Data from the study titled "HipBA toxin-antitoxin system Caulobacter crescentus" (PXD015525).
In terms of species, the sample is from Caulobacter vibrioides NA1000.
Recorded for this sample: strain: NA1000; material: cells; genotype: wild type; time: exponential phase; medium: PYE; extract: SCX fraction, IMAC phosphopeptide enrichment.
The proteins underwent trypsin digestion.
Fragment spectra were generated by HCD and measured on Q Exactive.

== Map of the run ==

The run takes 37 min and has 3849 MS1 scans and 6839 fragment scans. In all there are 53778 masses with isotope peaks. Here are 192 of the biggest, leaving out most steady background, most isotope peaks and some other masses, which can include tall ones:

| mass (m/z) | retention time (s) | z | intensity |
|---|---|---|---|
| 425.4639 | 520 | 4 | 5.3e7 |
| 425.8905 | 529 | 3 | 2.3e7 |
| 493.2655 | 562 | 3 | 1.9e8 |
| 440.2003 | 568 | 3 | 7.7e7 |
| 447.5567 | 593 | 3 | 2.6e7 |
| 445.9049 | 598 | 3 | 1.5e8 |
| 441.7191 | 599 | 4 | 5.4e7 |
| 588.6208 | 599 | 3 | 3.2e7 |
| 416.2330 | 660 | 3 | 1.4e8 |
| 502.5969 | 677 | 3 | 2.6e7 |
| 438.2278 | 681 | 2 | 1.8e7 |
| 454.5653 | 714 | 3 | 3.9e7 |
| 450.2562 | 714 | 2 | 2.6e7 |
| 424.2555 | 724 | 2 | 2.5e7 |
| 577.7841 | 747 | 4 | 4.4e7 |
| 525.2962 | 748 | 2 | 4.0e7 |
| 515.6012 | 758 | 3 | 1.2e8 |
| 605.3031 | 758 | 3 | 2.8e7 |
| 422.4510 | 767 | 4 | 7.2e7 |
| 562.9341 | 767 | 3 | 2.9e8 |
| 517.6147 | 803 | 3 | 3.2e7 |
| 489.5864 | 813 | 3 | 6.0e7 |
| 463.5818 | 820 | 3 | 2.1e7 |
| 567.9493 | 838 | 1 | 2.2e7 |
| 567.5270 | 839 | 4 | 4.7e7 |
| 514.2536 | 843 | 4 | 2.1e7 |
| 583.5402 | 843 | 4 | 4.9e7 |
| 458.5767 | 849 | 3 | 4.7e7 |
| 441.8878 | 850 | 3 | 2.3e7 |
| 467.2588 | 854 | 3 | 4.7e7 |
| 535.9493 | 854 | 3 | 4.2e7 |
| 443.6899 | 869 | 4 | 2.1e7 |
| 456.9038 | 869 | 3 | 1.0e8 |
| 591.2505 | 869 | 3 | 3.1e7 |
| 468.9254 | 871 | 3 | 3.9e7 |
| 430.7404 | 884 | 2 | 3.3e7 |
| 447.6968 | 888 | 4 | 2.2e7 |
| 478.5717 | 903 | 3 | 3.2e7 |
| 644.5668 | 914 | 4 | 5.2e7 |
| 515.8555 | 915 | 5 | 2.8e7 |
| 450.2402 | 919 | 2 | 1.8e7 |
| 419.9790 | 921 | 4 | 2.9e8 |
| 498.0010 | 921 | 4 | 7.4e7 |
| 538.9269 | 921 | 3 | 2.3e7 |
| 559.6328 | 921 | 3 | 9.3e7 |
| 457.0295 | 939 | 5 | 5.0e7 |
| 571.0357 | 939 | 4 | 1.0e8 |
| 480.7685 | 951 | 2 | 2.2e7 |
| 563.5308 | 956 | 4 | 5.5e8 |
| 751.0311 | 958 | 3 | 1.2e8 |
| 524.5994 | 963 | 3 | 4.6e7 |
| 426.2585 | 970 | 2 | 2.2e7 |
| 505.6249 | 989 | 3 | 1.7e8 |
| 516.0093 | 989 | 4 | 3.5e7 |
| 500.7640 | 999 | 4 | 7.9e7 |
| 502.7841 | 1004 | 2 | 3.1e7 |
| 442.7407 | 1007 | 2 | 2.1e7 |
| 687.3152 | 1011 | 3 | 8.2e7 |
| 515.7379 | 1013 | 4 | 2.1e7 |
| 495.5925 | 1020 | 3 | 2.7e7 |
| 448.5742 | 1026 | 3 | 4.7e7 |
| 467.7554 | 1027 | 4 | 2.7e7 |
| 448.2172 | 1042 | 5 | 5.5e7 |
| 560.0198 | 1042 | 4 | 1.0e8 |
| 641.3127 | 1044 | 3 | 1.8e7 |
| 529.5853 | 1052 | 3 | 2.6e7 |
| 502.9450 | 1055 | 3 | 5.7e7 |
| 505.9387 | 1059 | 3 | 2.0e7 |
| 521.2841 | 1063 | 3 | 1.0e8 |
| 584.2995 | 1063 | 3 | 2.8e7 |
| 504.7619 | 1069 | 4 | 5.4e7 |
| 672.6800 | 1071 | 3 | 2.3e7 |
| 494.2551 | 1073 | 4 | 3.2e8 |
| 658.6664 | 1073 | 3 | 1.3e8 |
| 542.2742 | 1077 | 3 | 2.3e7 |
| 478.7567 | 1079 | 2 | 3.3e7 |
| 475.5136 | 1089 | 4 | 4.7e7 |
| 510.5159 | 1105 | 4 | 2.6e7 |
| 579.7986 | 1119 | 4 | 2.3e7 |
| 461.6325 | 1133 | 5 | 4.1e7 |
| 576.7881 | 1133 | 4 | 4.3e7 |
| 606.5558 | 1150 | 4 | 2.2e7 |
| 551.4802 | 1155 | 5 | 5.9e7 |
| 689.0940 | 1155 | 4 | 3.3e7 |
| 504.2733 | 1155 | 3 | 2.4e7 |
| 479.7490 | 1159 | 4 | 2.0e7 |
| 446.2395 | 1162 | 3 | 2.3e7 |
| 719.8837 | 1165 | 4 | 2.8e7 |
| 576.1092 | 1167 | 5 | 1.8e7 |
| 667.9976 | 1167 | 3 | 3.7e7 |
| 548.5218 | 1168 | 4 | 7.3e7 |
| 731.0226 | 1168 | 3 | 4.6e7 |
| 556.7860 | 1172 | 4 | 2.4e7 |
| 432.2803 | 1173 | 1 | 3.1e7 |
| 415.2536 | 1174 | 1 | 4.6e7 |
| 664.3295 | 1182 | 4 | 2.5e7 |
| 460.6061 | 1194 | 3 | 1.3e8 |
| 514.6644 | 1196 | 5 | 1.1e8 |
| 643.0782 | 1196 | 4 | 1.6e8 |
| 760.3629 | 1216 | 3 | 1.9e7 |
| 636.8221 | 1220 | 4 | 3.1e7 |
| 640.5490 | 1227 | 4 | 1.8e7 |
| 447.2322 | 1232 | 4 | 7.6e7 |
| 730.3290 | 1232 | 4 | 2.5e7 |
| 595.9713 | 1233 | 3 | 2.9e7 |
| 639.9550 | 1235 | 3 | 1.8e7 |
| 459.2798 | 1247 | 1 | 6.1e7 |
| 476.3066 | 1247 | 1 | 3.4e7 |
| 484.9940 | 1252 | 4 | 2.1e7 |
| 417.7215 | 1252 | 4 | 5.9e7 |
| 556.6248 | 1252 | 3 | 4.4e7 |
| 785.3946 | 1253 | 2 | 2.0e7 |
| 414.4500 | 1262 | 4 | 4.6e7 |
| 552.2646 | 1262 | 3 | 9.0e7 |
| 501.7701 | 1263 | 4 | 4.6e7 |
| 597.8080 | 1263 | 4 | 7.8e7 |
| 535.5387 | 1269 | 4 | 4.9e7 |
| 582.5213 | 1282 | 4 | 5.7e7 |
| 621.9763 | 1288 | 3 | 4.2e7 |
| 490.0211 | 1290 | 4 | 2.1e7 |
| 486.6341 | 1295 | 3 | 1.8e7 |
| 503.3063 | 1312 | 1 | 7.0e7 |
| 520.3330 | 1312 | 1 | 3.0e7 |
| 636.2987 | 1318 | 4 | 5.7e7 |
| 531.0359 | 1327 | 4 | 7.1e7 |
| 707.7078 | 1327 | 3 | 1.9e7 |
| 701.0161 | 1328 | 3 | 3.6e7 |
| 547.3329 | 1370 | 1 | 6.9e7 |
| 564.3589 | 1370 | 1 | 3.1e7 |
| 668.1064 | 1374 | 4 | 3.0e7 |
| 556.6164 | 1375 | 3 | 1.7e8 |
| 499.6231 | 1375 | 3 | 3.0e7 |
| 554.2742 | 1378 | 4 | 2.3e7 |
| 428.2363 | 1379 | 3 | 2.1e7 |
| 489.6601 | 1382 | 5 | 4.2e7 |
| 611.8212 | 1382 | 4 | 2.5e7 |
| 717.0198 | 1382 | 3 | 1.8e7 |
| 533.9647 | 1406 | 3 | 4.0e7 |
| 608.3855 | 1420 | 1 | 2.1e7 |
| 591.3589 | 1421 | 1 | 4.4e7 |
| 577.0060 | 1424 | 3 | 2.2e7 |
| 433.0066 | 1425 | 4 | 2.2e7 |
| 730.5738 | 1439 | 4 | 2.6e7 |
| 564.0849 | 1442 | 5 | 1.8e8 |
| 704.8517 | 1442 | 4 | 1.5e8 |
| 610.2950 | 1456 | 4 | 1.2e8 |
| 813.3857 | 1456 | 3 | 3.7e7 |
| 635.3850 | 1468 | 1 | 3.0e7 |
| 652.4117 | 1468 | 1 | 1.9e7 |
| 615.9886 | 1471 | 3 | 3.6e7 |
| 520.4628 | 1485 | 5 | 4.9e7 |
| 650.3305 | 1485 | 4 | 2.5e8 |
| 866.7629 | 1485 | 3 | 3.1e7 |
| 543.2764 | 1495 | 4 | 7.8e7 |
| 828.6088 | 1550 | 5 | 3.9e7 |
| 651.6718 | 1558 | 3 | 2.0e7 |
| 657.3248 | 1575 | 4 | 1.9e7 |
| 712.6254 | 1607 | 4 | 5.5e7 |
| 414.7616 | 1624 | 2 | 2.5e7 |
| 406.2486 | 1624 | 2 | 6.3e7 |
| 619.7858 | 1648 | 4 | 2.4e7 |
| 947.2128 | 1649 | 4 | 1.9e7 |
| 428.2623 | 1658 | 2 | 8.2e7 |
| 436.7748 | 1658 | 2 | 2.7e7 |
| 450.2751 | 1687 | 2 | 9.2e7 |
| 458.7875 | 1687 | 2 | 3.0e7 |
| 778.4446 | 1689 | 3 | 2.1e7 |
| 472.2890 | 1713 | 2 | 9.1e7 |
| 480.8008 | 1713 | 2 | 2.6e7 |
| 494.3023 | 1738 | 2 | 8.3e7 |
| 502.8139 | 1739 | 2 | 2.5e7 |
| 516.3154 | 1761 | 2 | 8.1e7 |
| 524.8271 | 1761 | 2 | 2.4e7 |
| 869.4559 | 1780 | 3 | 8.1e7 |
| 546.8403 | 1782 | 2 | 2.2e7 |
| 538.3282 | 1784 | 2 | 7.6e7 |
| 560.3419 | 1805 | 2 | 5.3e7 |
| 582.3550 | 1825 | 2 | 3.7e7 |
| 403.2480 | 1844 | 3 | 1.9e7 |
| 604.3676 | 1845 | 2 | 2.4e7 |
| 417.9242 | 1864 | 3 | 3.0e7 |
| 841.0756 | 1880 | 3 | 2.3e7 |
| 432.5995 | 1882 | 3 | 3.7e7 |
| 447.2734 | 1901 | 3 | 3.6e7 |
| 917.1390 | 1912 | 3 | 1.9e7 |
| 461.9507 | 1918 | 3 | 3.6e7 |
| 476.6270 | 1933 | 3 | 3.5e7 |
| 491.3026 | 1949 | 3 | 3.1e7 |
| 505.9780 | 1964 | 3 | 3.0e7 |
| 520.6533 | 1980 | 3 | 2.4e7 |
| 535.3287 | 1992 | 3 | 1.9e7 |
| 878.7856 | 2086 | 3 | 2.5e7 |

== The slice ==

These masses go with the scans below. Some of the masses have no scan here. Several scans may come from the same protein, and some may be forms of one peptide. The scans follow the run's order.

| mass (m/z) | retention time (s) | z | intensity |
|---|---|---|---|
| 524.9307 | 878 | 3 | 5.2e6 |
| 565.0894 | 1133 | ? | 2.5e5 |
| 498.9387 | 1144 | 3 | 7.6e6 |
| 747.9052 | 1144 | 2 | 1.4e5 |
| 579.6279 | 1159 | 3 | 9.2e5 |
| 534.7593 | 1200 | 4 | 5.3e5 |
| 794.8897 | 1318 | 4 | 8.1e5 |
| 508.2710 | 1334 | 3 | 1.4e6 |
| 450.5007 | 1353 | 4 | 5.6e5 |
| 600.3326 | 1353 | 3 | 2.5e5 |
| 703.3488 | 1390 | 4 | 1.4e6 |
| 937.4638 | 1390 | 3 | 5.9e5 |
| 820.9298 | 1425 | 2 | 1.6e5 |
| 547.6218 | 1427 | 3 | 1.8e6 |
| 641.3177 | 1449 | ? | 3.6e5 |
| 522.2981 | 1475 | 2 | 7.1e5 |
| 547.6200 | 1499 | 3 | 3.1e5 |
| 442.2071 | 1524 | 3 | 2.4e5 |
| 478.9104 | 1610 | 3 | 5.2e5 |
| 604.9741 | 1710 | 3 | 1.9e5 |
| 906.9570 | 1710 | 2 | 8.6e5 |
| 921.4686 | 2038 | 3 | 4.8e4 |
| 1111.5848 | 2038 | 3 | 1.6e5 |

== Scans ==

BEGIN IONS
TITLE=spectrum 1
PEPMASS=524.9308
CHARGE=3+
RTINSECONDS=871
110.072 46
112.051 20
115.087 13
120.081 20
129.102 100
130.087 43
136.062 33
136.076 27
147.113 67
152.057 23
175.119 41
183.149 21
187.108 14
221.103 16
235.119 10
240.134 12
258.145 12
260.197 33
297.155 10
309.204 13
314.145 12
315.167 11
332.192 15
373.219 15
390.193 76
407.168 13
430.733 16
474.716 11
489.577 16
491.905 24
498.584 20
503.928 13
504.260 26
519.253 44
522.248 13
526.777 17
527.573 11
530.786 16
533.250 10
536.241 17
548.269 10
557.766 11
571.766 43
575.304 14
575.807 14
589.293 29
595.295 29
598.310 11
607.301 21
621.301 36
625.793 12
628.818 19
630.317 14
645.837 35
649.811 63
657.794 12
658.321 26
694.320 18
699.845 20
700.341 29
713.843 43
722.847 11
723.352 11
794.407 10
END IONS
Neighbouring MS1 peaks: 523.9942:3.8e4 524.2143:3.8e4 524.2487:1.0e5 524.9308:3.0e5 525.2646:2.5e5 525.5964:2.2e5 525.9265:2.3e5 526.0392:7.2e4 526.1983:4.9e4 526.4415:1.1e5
ID: [Formyl]-ERPRPDYEAVGQK (leaning, 80%) or none of these (doubtful, 20%)
Marked peaks:
m/z 129.10: y(1)-H2O
m/z 390.19: b(6)^2
m/z 147.11: y(1)
m/z 649.81: b(11)^2
m/z 519.25: p-NH3^3
m/z 713.84: b(12)^2
m/z 571.77: b(9)^2
m/z 130.09: y(1)-NH3
m/z 621.30: b(10)^2
m/z 136.08: imm. Y
m/z 536.24: b(8)^2
m/z 332.19: y(3)
m/z 630.32: y(11)^2
m/z 258.15: y(2)-NH3
m/z 314.15: b(2)
m/z 315.17: y(3)-NH3
m/z 794.41: y(7)

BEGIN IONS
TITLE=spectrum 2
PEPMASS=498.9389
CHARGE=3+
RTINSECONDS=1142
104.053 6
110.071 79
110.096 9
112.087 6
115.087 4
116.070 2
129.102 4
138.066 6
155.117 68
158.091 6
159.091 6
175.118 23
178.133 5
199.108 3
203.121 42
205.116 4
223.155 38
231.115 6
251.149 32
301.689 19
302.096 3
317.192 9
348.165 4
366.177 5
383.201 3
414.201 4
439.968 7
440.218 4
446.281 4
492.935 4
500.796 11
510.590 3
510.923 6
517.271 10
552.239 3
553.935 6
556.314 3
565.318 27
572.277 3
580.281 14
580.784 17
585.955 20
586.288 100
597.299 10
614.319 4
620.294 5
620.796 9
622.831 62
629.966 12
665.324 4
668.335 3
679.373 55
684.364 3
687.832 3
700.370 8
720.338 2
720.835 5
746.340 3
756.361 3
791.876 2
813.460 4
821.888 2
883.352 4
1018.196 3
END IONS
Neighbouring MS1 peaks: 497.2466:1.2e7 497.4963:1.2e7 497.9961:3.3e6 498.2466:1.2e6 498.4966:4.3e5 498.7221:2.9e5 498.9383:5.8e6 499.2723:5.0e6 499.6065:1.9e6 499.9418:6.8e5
ID: HLDEGLIDRGITR (confident, 99%)
Marked peaks:
m/z 110.07: imm. H
m/z 622.83: y(11)^2
m/z 679.37: y(12)^2
m/z 223.16: a(2)
m/z 251.15: b(2)
m/z 565.32: y(10)^2
m/z 175.12: y(1)
m/z 301.69: y(5)^2
m/z 500.80: y(9)^2
m/z 700.37: y(6)-NH3
m/z 158.09: y(1)-NH3
m/z 112.09: imm. R-NH3
m/z 366.18: b(3)
m/z 665.32: b(6)
m/z 492.94: p-H2O^3
m/z 813.46: y(7)-NH3
m/z 614.32: y(11)-NH3^2
m/z 348.17: b(3)-H2O
m/z 302.10: internal DEG
m/z 556.31: y(10)-H2O^2
m/z 552.24: b(5)

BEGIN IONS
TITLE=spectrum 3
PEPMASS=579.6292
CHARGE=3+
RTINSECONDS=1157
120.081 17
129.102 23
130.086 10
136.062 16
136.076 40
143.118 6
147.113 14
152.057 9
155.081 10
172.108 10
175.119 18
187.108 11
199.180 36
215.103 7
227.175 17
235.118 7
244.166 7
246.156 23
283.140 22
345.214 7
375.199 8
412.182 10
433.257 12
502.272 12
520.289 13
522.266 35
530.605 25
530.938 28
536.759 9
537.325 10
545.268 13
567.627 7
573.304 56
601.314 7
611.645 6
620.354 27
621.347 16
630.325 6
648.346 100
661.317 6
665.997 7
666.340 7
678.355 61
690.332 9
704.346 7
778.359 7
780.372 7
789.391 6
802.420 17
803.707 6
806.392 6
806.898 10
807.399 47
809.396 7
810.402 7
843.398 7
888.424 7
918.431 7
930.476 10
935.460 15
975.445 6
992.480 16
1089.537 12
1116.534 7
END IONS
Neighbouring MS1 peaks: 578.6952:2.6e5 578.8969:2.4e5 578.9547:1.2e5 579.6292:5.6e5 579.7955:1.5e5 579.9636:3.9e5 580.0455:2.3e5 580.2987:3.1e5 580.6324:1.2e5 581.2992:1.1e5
ID: RYLSQPGQEGVFEAR (confident, 99%)
Marked peaks:
m/z 648.35: b(5)
m/z 678.36: y(6)
m/z 807.40: y(7)
m/z 136.08: imm. Y
m/z 522.27: y(4)
m/z 620.35: a(5)
m/z 246.16: y(2)
m/z 283.14: internal QPG
m/z 175.12: y(1)
m/z 802.42: b(7)
m/z 120.08: imm. F
m/z 992.48: y(9)
m/z 935.46: y(8)
m/z 545.27: y(10)^2
m/z 520.29: b(4)
m/z 1089.54: y(10)
m/z 433.26: b(3)
m/z 502.27: b(4)-H2O
m/z 930.48: b(8)
m/z 155.08: internal PG
m/z 412.18: internal PGQE
m/z 536.76: y(10)-NH3^2
m/z 375.20: y(3)
m/z 918.43: y(8)-NH3
m/z 1116.53: b(10)
m/z 975.45: y(9)-NH3
m/z 789.39: y(7)-H2O

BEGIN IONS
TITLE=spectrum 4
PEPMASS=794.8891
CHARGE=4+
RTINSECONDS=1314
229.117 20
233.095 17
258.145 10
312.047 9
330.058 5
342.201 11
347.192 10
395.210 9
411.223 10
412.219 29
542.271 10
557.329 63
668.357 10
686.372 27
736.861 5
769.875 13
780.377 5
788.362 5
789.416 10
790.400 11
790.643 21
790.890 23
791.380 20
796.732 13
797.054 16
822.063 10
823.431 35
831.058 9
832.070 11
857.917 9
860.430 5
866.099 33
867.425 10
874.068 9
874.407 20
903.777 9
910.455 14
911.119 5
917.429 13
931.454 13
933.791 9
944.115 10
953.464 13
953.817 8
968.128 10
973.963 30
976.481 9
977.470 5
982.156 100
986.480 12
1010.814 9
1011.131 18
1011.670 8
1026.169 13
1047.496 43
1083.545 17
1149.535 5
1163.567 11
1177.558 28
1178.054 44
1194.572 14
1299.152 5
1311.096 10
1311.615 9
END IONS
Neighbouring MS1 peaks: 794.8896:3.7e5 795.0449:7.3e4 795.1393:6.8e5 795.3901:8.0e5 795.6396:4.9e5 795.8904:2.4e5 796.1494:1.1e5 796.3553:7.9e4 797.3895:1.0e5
ID: TMSENLQGRETSDREVIFPYHEPLAEK (fairly confident, 90%)
Marked peaks:
m/z 982.16: y(25)^3
m/z 557.33: y(5)
m/z 1178.05: b(20)^2 M+1
m/z 1047.50: b(18)^2
m/z 823.43: y(7)
m/z 973.96: b(17)^2
m/z 412.22: y(7)^2
m/z 1177.56: b(20)^2
m/z 686.37: y(6)
m/z 874.41: b(22)^3 M+1
m/z 229.12: internal EV
m/z 233.10: b(2)
m/z 1083.55: y(9)
m/z 917.43: b(16)^2
m/z 342.20: internal EVI
m/z 944.12: b(24)^3
m/z 668.36: y(6)-H2O
m/z 347.19: y(3)
m/z 542.27: y(9)^2
m/z 258.15: y(2)-H2O
m/z 411.22: internal EPLA
m/z 831.06: b(21)^3
m/z 1010.81: b(26)^3
m/z 874.07: b(22)^3
m/z 1299.15: y(22)-NH3^2
m/z 736.86: y(25)^4

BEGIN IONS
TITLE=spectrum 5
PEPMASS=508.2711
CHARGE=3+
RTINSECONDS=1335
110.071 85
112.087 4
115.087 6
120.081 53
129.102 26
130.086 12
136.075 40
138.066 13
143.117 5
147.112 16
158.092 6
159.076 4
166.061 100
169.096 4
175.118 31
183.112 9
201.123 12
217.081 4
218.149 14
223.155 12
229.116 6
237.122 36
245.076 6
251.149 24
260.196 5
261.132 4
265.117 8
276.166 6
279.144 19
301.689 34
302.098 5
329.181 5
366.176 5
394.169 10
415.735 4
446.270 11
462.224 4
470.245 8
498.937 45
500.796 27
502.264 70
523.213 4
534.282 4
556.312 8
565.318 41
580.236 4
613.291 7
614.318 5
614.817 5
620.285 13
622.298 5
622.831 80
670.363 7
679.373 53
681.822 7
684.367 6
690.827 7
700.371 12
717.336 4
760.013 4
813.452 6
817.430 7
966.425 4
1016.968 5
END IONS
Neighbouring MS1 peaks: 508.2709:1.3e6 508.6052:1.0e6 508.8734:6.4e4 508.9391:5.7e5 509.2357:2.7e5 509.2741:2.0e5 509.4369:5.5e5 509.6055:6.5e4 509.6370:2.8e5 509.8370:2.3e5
Relative to scan 2, the neutral mass is about 28.00 Da heavier. The peaks in common include scan 2's y(1), y(5)^2, y(9)^2, y(10)^2, y(11)^2 and y(12)^2. Moved by the same mass: scan 2's b(2) to 279.14, b(3) to 394.17, b(5) to 580.24.
ID: [Formyl]-HLDEGLIDRGITR (leaning, 80%) or none of these (doubtful, 20%)
Marked peaks:
m/z 166.06: b(1)
m/z 110.07: imm. H
m/z 622.83: y(11)^2
m/z 502.26: p-H2O^3
m/z 679.37: y(12)^2
m/z 565.32: y(10)^2
m/z 301.69: y(5)^2
m/z 175.12: y(1)
m/z 500.80: y(9)^2
m/z 251.15: a(2)
m/z 279.14: b(2)
m/z 138.07: a(1)
m/z 201.12: internal LD-CO
m/z 700.37: y(6)-NH3
m/z 446.27: y(4)
m/z 394.17: b(3)
m/z 556.31: y(10)-H2O^2
m/z 670.36: y(12)-H2O^2
m/z 276.17: y(2)
m/z 245.08: internal DE
m/z 813.45: y(7)-NH3
m/z 229.12: internal LD
m/z 158.09: y(1)-NH3
m/z 302.10: internal DEG
m/z 366.18: a(3)
m/z 614.82: y(11)-NH3^2 M+1
m/z 614.32: y(11)-NH3^2
m/z 112.09: imm. R-NH3
m/z 580.24: b(5)
m/z 523.21: b(4)
m/z 261.13: b(2)-H2O
m/z 217.08: internal DE-CO

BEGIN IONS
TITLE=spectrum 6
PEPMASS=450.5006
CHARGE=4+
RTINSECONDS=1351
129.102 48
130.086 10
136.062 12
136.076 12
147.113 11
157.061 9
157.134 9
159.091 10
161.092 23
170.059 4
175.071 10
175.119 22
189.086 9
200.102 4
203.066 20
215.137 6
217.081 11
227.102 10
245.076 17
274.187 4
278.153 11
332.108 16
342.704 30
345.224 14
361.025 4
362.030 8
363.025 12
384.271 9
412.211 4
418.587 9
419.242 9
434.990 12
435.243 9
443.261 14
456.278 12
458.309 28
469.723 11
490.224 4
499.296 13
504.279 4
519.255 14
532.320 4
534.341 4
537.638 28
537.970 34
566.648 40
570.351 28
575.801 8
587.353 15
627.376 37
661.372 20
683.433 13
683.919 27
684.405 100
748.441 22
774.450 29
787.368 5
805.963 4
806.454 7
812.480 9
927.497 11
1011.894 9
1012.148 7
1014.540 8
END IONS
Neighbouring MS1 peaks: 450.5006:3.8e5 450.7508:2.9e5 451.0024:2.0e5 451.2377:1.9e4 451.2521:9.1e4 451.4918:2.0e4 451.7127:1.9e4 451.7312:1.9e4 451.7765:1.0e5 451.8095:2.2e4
ID: TSDEIWRVKPELAVR (confident, 99%)
Marked peaks:
m/z 684.41: y(6)
m/z 566.65: y(14)^3
m/z 627.38: y(10)^2
m/z 537.97: y(13)^3 M+1
m/z 342.70: y(6)^2
m/z 537.64: y(13)^3
m/z 570.35: internal WRVK
m/z 458.31: y(4)
m/z 683.92: y(11)^2
m/z 161.09: a(2)
m/z 175.12: y(1)
m/z 748.44: y(12)^2
m/z 203.07: internal SD
m/z 245.08: internal DE
m/z 332.11: internal SDE
m/z 587.35: y(5)
m/z 345.22: y(3)
m/z 499.30: y(12)^3
m/z 456.28: y(11)^3
m/z 217.08: internal DE-CO
m/z 175.07: internal SD-CO
m/z 227.10: internal PE
m/z 159.09: imm. W
m/z 189.09: b(2)
m/z 418.59: y(10)^3
m/z 384.27: internal RVK
m/z 534.34: y(9)^2
m/z 274.19: y(2)

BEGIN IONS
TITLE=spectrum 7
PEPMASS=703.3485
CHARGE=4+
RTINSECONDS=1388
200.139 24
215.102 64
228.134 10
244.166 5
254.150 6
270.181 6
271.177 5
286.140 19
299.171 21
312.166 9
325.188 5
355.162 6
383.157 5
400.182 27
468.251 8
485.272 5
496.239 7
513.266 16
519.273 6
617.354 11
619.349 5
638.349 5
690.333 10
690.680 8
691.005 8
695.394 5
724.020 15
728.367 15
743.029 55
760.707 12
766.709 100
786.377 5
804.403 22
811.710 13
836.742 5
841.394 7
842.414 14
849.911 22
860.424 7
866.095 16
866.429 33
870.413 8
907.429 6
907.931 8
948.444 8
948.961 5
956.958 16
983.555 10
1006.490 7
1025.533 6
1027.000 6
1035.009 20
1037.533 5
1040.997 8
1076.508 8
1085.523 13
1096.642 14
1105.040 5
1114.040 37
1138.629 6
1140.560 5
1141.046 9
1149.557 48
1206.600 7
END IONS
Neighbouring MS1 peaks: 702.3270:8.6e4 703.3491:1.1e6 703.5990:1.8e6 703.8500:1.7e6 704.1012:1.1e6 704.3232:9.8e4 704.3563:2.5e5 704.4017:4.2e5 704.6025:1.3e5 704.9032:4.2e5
ID: DVANIAGTGVVDQDFRDRNELSYGAK (confident, 99%)
Marked peaks:
m/z 766.71: y(21)^3
m/z 215.10: b(2)
m/z 743.03: y(20)^3
m/z 1149.56: y(21)^2
m/z 1114.04: y(20)^2
m/z 866.43: y(24)^3 M+1
m/z 400.18: b(4)
m/z 200.14: y(2)-H2O
m/z 804.40: y(22)^3
m/z 849.91: y(14)^2
m/z 299.17: internal ANI
m/z 1035.01: y(18)^2
m/z 286.14: b(3)
m/z 866.10: y(24)^3
m/z 513.27: b(5)
m/z 956.96: y(16)^2
m/z 728.37: y(12)^2
m/z 724.02: y(19)^3
m/z 842.41: y(23)^3
m/z 1085.52: y(19)^2
m/z 228.13: internal NI
m/z 690.33: y(18)^3
m/z 1141.05: y(21)-NH3^2
m/z 948.44: y(16)-NH3^2
m/z 907.93: y(15)^2 M+1
m/z 841.39: y(14)-NH3^2
m/z 496.24: b(5)-NH3
m/z 1006.49: y(17)^2
m/z 907.43: y(15)^2
m/z 519.27: y(9)^2
m/z 383.16: b(4)-NH3
m/z 1105.04: y(20)-H2O^2
m/z 485.27: a(5)
m/z 1037.53: y(9)
m/z 638.35: y(6)
m/z 1140.56: y(21)-H2O^2

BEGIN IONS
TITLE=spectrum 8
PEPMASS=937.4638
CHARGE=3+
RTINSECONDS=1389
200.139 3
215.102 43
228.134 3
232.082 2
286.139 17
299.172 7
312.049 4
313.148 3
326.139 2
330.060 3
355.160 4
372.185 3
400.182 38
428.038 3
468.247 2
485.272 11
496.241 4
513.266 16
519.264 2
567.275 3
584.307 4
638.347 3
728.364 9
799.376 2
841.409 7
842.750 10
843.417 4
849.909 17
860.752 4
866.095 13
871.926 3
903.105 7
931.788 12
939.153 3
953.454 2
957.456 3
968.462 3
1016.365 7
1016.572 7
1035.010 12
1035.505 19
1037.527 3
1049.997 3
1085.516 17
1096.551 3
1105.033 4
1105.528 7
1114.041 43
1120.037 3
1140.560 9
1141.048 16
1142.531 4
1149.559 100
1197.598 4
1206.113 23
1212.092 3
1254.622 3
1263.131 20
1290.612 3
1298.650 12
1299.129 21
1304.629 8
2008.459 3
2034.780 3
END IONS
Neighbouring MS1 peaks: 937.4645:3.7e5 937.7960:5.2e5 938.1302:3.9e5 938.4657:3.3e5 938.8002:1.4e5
Same neutral mass as scan 7, at another charge and at about the same time. Shared peaks include that scan's y(9)^2, y(12)^2, y(14)^2, y(18)^2, y(19)^2, y(20)^2, y(21)^2 and y(24)^3.
ID: DVANIAGTGVVDQDFRDRNELSYGAK (fairly confident, 90%)
Marked peaks:
m/z 1149.56: y(21)^2
m/z 215.10: b(2)
m/z 1114.04: y(20)^2
m/z 400.18: b(4)
m/z 1206.11: y(22)^2
m/z 1263.13: y(23)^2
m/z 1035.51: y(18)^2 M+1
m/z 1085.52: y(19)^2
m/z 849.91: y(14)^2
m/z 286.14: b(3)
m/z 513.27: b(5)
m/z 1141.05: y(21)-NH3^2
m/z 866.10: y(24)^3
m/z 1298.65: y(24)^2
m/z 1035.01: y(18)^2
m/z 931.79: p-NH3^3
m/z 485.27: a(5)
m/z 728.36: y(12)^2
m/z 1140.56: y(21)-H2O^2
m/z 1105.53: y(20)-NH3^2
m/z 841.41: y(14)-NH3^2
m/z 299.17: internal ANI
m/z 1197.60: y(22)-NH3^2
m/z 1105.03: y(20)-H2O^2
m/z 584.31: b(6)
m/z 496.24: b(5)-NH3
m/z 567.28: b(6)-NH3
m/z 372.19: a(4)
m/z 1254.62: y(23)-NH3^2
m/z 200.14: y(2)-H2O
m/z 1037.53: y(9)
m/z 638.35: y(6)
m/z 228.13: internal NI
m/z 519.26: y(9)^2

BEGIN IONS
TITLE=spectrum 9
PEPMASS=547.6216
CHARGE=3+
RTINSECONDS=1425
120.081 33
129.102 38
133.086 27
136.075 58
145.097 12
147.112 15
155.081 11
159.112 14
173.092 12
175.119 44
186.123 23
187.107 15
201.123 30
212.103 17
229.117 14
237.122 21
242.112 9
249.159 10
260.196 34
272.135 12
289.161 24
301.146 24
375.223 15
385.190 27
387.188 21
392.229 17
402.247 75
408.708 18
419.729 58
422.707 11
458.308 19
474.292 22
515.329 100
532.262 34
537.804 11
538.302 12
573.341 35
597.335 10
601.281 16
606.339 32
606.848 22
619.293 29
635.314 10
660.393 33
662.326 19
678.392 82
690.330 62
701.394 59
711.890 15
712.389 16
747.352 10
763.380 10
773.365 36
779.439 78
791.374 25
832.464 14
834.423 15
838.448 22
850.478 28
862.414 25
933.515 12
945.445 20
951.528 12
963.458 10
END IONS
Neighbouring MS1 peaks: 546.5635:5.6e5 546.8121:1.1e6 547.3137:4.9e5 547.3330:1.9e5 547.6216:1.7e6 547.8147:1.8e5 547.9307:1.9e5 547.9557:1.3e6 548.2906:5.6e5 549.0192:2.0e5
ID: RNNFSATATYLLNR (confident, 99%)
Marked peaks:
m/z 515.33: y(4)
m/z 678.39: y(5)
m/z 779.44: y(6)
m/z 402.25: y(3)
m/z 690.33: b(6)
m/z 136.08: imm. Y
m/z 175.12: y(1)
m/z 773.37: b(7)-H2O
m/z 532.26: b(4)
m/z 120.08: imm. F
m/z 619.29: b(5)
m/z 850.48: y(7)
m/z 385.19: b(3)
m/z 862.41: b(8)
m/z 791.37: b(7)
m/z 301.15: b(5)-H2O^2
m/z 289.16: y(2)
m/z 387.19: b(7)-H2O^2
m/z 945.45: b(9)-H2O
m/z 601.28: b(5)-H2O
m/z 834.42: a(8)
m/z 832.46: y(7)-H2O
m/z 951.53: y(8)
m/z 272.14: y(2)-NH3
m/z 173.09: internal AT
m/z 933.52: y(8)-H2O
m/z 145.10: internal AT-CO
m/z 422.71: b(8)-H2O^2
m/z 155.08: internal AT-H2O
m/z 763.38: a(7)
m/z 963.46: b(9)

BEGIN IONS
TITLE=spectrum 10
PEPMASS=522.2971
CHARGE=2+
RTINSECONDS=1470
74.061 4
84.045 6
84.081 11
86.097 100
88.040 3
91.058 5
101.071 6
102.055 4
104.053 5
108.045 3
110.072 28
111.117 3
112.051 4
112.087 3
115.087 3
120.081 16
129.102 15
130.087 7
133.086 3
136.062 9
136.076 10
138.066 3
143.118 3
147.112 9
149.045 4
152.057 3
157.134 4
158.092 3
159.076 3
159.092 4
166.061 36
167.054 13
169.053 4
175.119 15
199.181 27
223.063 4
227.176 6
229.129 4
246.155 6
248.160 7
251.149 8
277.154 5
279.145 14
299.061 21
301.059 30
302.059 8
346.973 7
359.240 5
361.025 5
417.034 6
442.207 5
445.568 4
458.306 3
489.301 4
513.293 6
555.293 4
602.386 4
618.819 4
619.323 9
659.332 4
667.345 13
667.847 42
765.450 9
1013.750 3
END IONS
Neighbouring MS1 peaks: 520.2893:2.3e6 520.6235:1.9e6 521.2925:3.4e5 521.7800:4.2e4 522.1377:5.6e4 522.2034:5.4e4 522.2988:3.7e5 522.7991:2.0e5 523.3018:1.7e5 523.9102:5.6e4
ID: [Formyl]-HLYLLQTK (fairly confident, 90%)
Marked peaks:
m/z 86.10: imm. L/I
m/z 166.06: b(1)
m/z 110.07: imm. H
m/z 199.18: internal LL-CO
m/z 129.10: y(1)-H2O
m/z 279.15: b(2)
m/z 84.08: imm. K-NH3
m/z 136.08: imm. Y
m/z 147.11: y(1)
m/z 765.45: y(6)
m/z 251.15: a(2)
m/z 130.09: y(1)-NH3
m/z 248.16: y(2)
m/z 513.29: p-H2O^2
m/z 227.18: internal LL
m/z 101.07: imm. Q
m/z 84.05: imm. Q-NH3
m/z 442.21: b(3)
m/z 277.15: internal LY
m/z 555.29: b(4)
m/z 489.30: y(4)
m/z 602.39: y(5)
m/z 74.06: imm. T
m/z 138.07: a(1)

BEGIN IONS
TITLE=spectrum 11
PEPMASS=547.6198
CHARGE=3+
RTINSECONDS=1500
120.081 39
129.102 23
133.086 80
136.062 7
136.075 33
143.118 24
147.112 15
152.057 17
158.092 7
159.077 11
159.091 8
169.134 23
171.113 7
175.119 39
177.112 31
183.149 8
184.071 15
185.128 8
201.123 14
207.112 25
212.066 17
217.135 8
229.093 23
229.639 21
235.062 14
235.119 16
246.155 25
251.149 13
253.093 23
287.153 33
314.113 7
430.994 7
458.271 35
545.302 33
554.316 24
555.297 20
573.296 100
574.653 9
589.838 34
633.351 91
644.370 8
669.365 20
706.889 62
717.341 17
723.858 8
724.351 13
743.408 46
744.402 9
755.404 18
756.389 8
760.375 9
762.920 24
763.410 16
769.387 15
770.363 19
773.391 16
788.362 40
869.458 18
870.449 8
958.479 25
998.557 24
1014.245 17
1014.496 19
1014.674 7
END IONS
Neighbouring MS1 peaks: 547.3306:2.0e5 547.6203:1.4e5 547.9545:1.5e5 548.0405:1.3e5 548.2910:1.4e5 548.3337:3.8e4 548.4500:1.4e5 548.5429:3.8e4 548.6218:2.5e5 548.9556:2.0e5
ID: NNFSATATYLLNRR (fairly confident, 90%)
Marked peaks:
m/z 633.35: y(11)^2
m/z 706.89: y(12)^2
m/z 120.08: imm. F
m/z 175.12: y(1)
m/z 589.84: y(10)^2
m/z 136.08: imm. Y
m/z 554.32: y(9)^2
m/z 229.09: b(2)
m/z 212.07: b(2)-NH3
m/z 158.09: y(1)-NH3

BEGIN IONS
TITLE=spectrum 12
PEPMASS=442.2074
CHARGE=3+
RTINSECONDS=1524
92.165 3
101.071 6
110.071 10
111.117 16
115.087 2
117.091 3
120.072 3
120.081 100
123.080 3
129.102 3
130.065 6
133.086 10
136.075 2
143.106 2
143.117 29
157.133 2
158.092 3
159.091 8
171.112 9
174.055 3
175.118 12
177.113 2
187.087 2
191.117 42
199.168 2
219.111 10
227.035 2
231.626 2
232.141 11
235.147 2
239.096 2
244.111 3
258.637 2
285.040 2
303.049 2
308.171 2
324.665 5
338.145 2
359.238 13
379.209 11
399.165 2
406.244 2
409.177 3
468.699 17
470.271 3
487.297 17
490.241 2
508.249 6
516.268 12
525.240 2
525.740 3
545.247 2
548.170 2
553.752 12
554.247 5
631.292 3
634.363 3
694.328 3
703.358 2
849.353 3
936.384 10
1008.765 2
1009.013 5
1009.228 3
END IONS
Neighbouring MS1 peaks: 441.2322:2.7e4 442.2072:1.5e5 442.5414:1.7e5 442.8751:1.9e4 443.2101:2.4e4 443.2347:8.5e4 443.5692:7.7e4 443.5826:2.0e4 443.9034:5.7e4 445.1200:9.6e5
ID: AFGLSW[Dioxidation]DHFGR (fairly confident, 90%)
Marked peaks:
m/z 120.08: imm. F
m/z 191.12: a(2)
m/z 143.12: internal GL-CO
m/z 468.70: y(7)^2
m/z 553.75: y(9)^2
m/z 516.27: y(4)
m/z 175.12: y(1)
m/z 232.14: y(2)
m/z 379.21: y(3)
m/z 936.38: y(7)
m/z 110.07: imm. H
m/z 219.11: b(2)
m/z 171.11: internal GL
m/z 159.09: imm. W
m/z 849.35: y(6)
m/z 158.09: y(1)-NH3
m/z 694.33: b(6)
m/z 631.29: y(5)
m/z 525.74: y(8)^2 M+1
m/z 525.24: y(8)^2
m/z 545.25: y(9)-NH3^2
m/z 258.64: y(4)^2

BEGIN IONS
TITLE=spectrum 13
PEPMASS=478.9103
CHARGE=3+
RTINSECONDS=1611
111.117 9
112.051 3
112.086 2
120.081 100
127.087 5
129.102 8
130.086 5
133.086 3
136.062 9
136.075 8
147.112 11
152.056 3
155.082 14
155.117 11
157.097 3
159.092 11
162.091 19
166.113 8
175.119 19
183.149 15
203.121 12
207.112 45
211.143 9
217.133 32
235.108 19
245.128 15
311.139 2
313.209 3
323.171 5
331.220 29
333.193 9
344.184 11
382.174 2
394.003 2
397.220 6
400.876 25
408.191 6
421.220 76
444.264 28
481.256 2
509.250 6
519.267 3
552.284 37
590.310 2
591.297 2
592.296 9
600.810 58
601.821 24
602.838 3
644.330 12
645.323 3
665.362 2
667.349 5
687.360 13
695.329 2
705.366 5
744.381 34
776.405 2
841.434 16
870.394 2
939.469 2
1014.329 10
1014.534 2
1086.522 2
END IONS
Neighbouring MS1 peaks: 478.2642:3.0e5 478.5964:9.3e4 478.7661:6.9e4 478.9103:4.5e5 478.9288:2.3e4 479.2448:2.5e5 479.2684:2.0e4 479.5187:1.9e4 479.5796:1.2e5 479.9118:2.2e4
ID: FSPFYALYDRR (confident, 99%)
Marked peaks:
m/z 120.08: imm. F
m/z 600.81: y(9)^2
m/z 207.11: a(2)
m/z 552.28: y(8)^2
m/z 217.13: internal PF-CO
m/z 331.22: y(2)
m/z 400.88: y(9)^3
m/z 175.12: y(1)
m/z 235.11: b(2)
m/z 245.13: internal PF
m/z 644.33: y(10)^2
m/z 166.11: y(2)^2
m/z 136.08: imm. Y
m/z 408.19: internal PFY
m/z 397.22: y(6)^2
m/z 705.37: y(5)-NH3
m/z 313.21: y(2)-H2O
m/z 382.17: internal FYA
m/z 112.09: imm. R-NH3
m/z 591.30: y(4)-H2O
m/z 311.14: internal FY
m/z 776.41: y(6)-NH3
m/z 939.47: y(7)-NH3

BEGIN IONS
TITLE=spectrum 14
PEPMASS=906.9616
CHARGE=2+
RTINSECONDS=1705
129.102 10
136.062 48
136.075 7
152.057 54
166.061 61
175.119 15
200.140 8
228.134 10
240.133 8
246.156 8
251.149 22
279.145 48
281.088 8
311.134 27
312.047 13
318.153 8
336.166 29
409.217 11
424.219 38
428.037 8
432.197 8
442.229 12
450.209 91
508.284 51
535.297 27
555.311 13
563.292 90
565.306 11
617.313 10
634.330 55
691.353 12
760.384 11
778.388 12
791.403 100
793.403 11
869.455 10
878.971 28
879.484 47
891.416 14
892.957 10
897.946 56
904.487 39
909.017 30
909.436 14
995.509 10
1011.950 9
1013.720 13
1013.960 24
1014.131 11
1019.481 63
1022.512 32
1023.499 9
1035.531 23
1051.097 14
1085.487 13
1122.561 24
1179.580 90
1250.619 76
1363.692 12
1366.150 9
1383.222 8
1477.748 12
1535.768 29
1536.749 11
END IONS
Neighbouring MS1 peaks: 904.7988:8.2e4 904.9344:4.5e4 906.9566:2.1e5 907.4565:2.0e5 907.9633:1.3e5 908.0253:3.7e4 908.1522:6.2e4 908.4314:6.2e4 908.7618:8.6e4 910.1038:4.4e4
ID: [Formyl]-HLGNLAGSMLPADVYAR (fairly confident, 85%) or none of these (doubtful, 15%)
Marked peaks:
m/z 791.40: y(7)
m/z 450.21: b(4)
m/z 563.29: b(5)
m/z 1179.58: y(11)
m/z 1250.62: y(12)
m/z 166.06: b(1)
m/z 897.95: p-H2O^2
m/z 634.33: b(6)
m/z 508.28: y(4)
m/z 279.15: b(2)
m/z 904.49: y(8)
m/z 1022.51: b(10)
m/z 336.17: b(3)
m/z 535.30: a(5)
m/z 1122.56: y(10)
m/z 1035.53: y(9)
m/z 251.15: a(2)
m/z 175.12: y(1)
m/z 891.42: b(9)-H2O
m/z 691.35: b(7)
m/z 1477.75: y(14)
m/z 1363.69: y(13)
m/z 778.39: b(8)
m/z 409.22: y(3)
m/z 228.13: internal NL
m/z 246.16: y(2)
m/z 432.20: b(4)-H2O
m/z 200.14: internal NL-CO
m/z 318.15: b(3)-H2O
m/z 136.08: imm. Y

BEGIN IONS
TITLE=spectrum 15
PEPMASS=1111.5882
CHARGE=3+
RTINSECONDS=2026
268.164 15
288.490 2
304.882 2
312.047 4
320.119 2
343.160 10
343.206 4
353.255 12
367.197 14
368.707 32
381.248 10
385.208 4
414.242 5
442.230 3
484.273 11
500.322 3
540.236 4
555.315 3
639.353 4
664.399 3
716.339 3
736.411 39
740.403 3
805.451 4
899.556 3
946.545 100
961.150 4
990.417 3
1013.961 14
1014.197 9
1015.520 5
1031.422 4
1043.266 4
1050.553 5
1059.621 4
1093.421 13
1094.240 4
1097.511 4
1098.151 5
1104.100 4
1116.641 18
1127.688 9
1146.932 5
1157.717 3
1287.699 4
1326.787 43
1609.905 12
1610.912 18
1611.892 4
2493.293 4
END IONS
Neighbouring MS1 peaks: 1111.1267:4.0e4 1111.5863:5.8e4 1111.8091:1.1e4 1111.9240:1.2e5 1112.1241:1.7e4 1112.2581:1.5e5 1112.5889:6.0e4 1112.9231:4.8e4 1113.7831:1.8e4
ID: VDGAVIGQFQTPAAGQDGFFPLGLPLPPGAAPAR (fairly confident, 90%)
Marked peaks:
m/z 946.55: y(10)
m/z 1326.79: y(14)
m/z 736.41: y(8)
m/z 368.71: y(8)^2
m/z 1116.64: y(12)
m/z 268.16: internal PLG
m/z 381.25: internal PLGL
m/z 343.16: b(4)
m/z 414.24: y(4)
m/z 1015.52: b(10)
m/z 639.35: y(7)
m/z 540.24: internal PAAGQD
m/z 343.21: y(3)
m/z 1059.62: y(11)
m/z 740.40: b(8)
m/z 555.32: b(6)
m/z 442.23: b(5)

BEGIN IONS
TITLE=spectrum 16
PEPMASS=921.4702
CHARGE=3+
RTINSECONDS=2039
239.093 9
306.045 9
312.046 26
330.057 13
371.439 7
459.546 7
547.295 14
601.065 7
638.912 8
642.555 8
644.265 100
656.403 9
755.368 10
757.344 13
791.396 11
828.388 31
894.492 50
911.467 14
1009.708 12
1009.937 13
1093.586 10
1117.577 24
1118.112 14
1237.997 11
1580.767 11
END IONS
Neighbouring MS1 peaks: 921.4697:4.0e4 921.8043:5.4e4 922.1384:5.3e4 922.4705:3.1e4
ID: [Gln->pyro-Glu]-QAFENAIALVAAAGGSTNAQPHIVAMAR (fairly confident, 90%)
Marked peaks:
m/z 644.27: b(6)
m/z 894.49: y(8)
m/z 828.39: b(8)
m/z 547.30: y(5)
m/z 911.47: y(19)^2
m/z 757.34: b(7)
m/z 1580.77: y(16)
m/z 755.37: y(15)^2
m/z 1093.59: y(10)

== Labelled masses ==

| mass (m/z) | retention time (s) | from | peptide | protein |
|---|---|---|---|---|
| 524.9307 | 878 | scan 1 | [Formyl]-ERPRPDYEAVGQK (uncertain) | Beta-barrel porin type 2 (A0A0H3C3X1), if the peptide is right |
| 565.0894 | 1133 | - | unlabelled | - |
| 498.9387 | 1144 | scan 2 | HLDEGLIDRGITR | metG |
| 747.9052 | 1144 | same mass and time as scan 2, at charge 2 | HLDEGLIDRGITR | metG |
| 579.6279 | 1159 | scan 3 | RYLSQPGQEGVFEAR | xylD |
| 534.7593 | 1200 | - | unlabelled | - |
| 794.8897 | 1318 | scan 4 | TMSENLQGRETSDREVIFPYHEPLAEK | xylD |
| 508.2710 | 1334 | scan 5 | [Formyl]-HLDEGLIDRGITR (uncertain) | metG, if the peptide is right |
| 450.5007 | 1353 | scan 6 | TSDEIWRVKPELAVR | Beta-barrel porin type 2 (A0A0H3C3X1) |
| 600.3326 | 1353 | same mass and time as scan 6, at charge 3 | TSDEIWRVKPELAVR | Beta-barrel porin type 2 (A0A0H3C3X1) |
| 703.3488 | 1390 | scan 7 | DVANIAGTGVVDQDFRDRNELSYGAK | Beta-barrel porin type 2 (A0A0H3C3X1) |
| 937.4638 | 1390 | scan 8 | DVANIAGTGVVDQDFRDRNELSYGAK | Beta-barrel porin type 2 (A0A0H3C3X1) |
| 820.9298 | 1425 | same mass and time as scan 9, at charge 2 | RNNFSATATYLLNR | Beta-barrel porin type 2 (A0A0H3C3X1) |
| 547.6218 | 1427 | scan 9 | RNNFSATATYLLNR | Beta-barrel porin type 2 (A0A0H3C3X1) |
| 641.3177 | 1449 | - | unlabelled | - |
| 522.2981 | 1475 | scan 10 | [Formyl]-HLYLLQTK | metG |
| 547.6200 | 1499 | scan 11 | NNFSATATYLLNRR | Beta-barrel porin type 2 (A0A0H3C3X1) |
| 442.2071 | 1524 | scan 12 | AFGLSW[Dioxidation]DHFGR | metG |
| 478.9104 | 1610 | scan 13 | FSPFYALYDRR | Membrane-bound glycosyl hydrolase (A0A0H3CA98) |
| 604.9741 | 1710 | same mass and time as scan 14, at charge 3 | [Formyl]-HLGNLAGSMLPADVYAR | metG |
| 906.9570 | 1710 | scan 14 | [Formyl]-HLGNLAGSMLPADVYAR | metG |
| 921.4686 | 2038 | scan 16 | [Gln->pyro-Glu]-QAFENAIALVAAAGGSTNAQPHIVAMAR | xylD |
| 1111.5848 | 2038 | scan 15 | VDGAVIGQFQTPAAGQDGFFPLGLPLPPGAAPAR | Membrane-bound glycosyl hydrolase (A0A0H3CA98) |

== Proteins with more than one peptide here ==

- Scans 2, 10, 12 and 14: 4 peptides of Methionine--tRNA ligase (metG, B8H5U4). These scans cover residues 18-34, 84-94, 188-195 and 221-233 of its 569 residues. Scan 5 may belong here too.
- Scans 3, 4 and 16: 3 peptides of D-xylonate dehydratase (xylD, Q9A9Z2). These scans cover residues 266-293, 357-383 and 411-425 of its 595 residues.
- Scans 6, 7, 8, 9 and 11: 4 peptides of Beta-barrel porin type 2 (CCNA_00162, A0A0H3C3X1). These scans cover residues 80-94, 199-224 and 372-386 of its 422 residues. Scan 1 may belong here too.
- Scans 13 and 15: 2 peptides of Membrane-bound glycosyl hydrolase (CCNA_02633, A0A0H3CA98). These scans cover residues 618-628 and 733-766 of its 786 residues.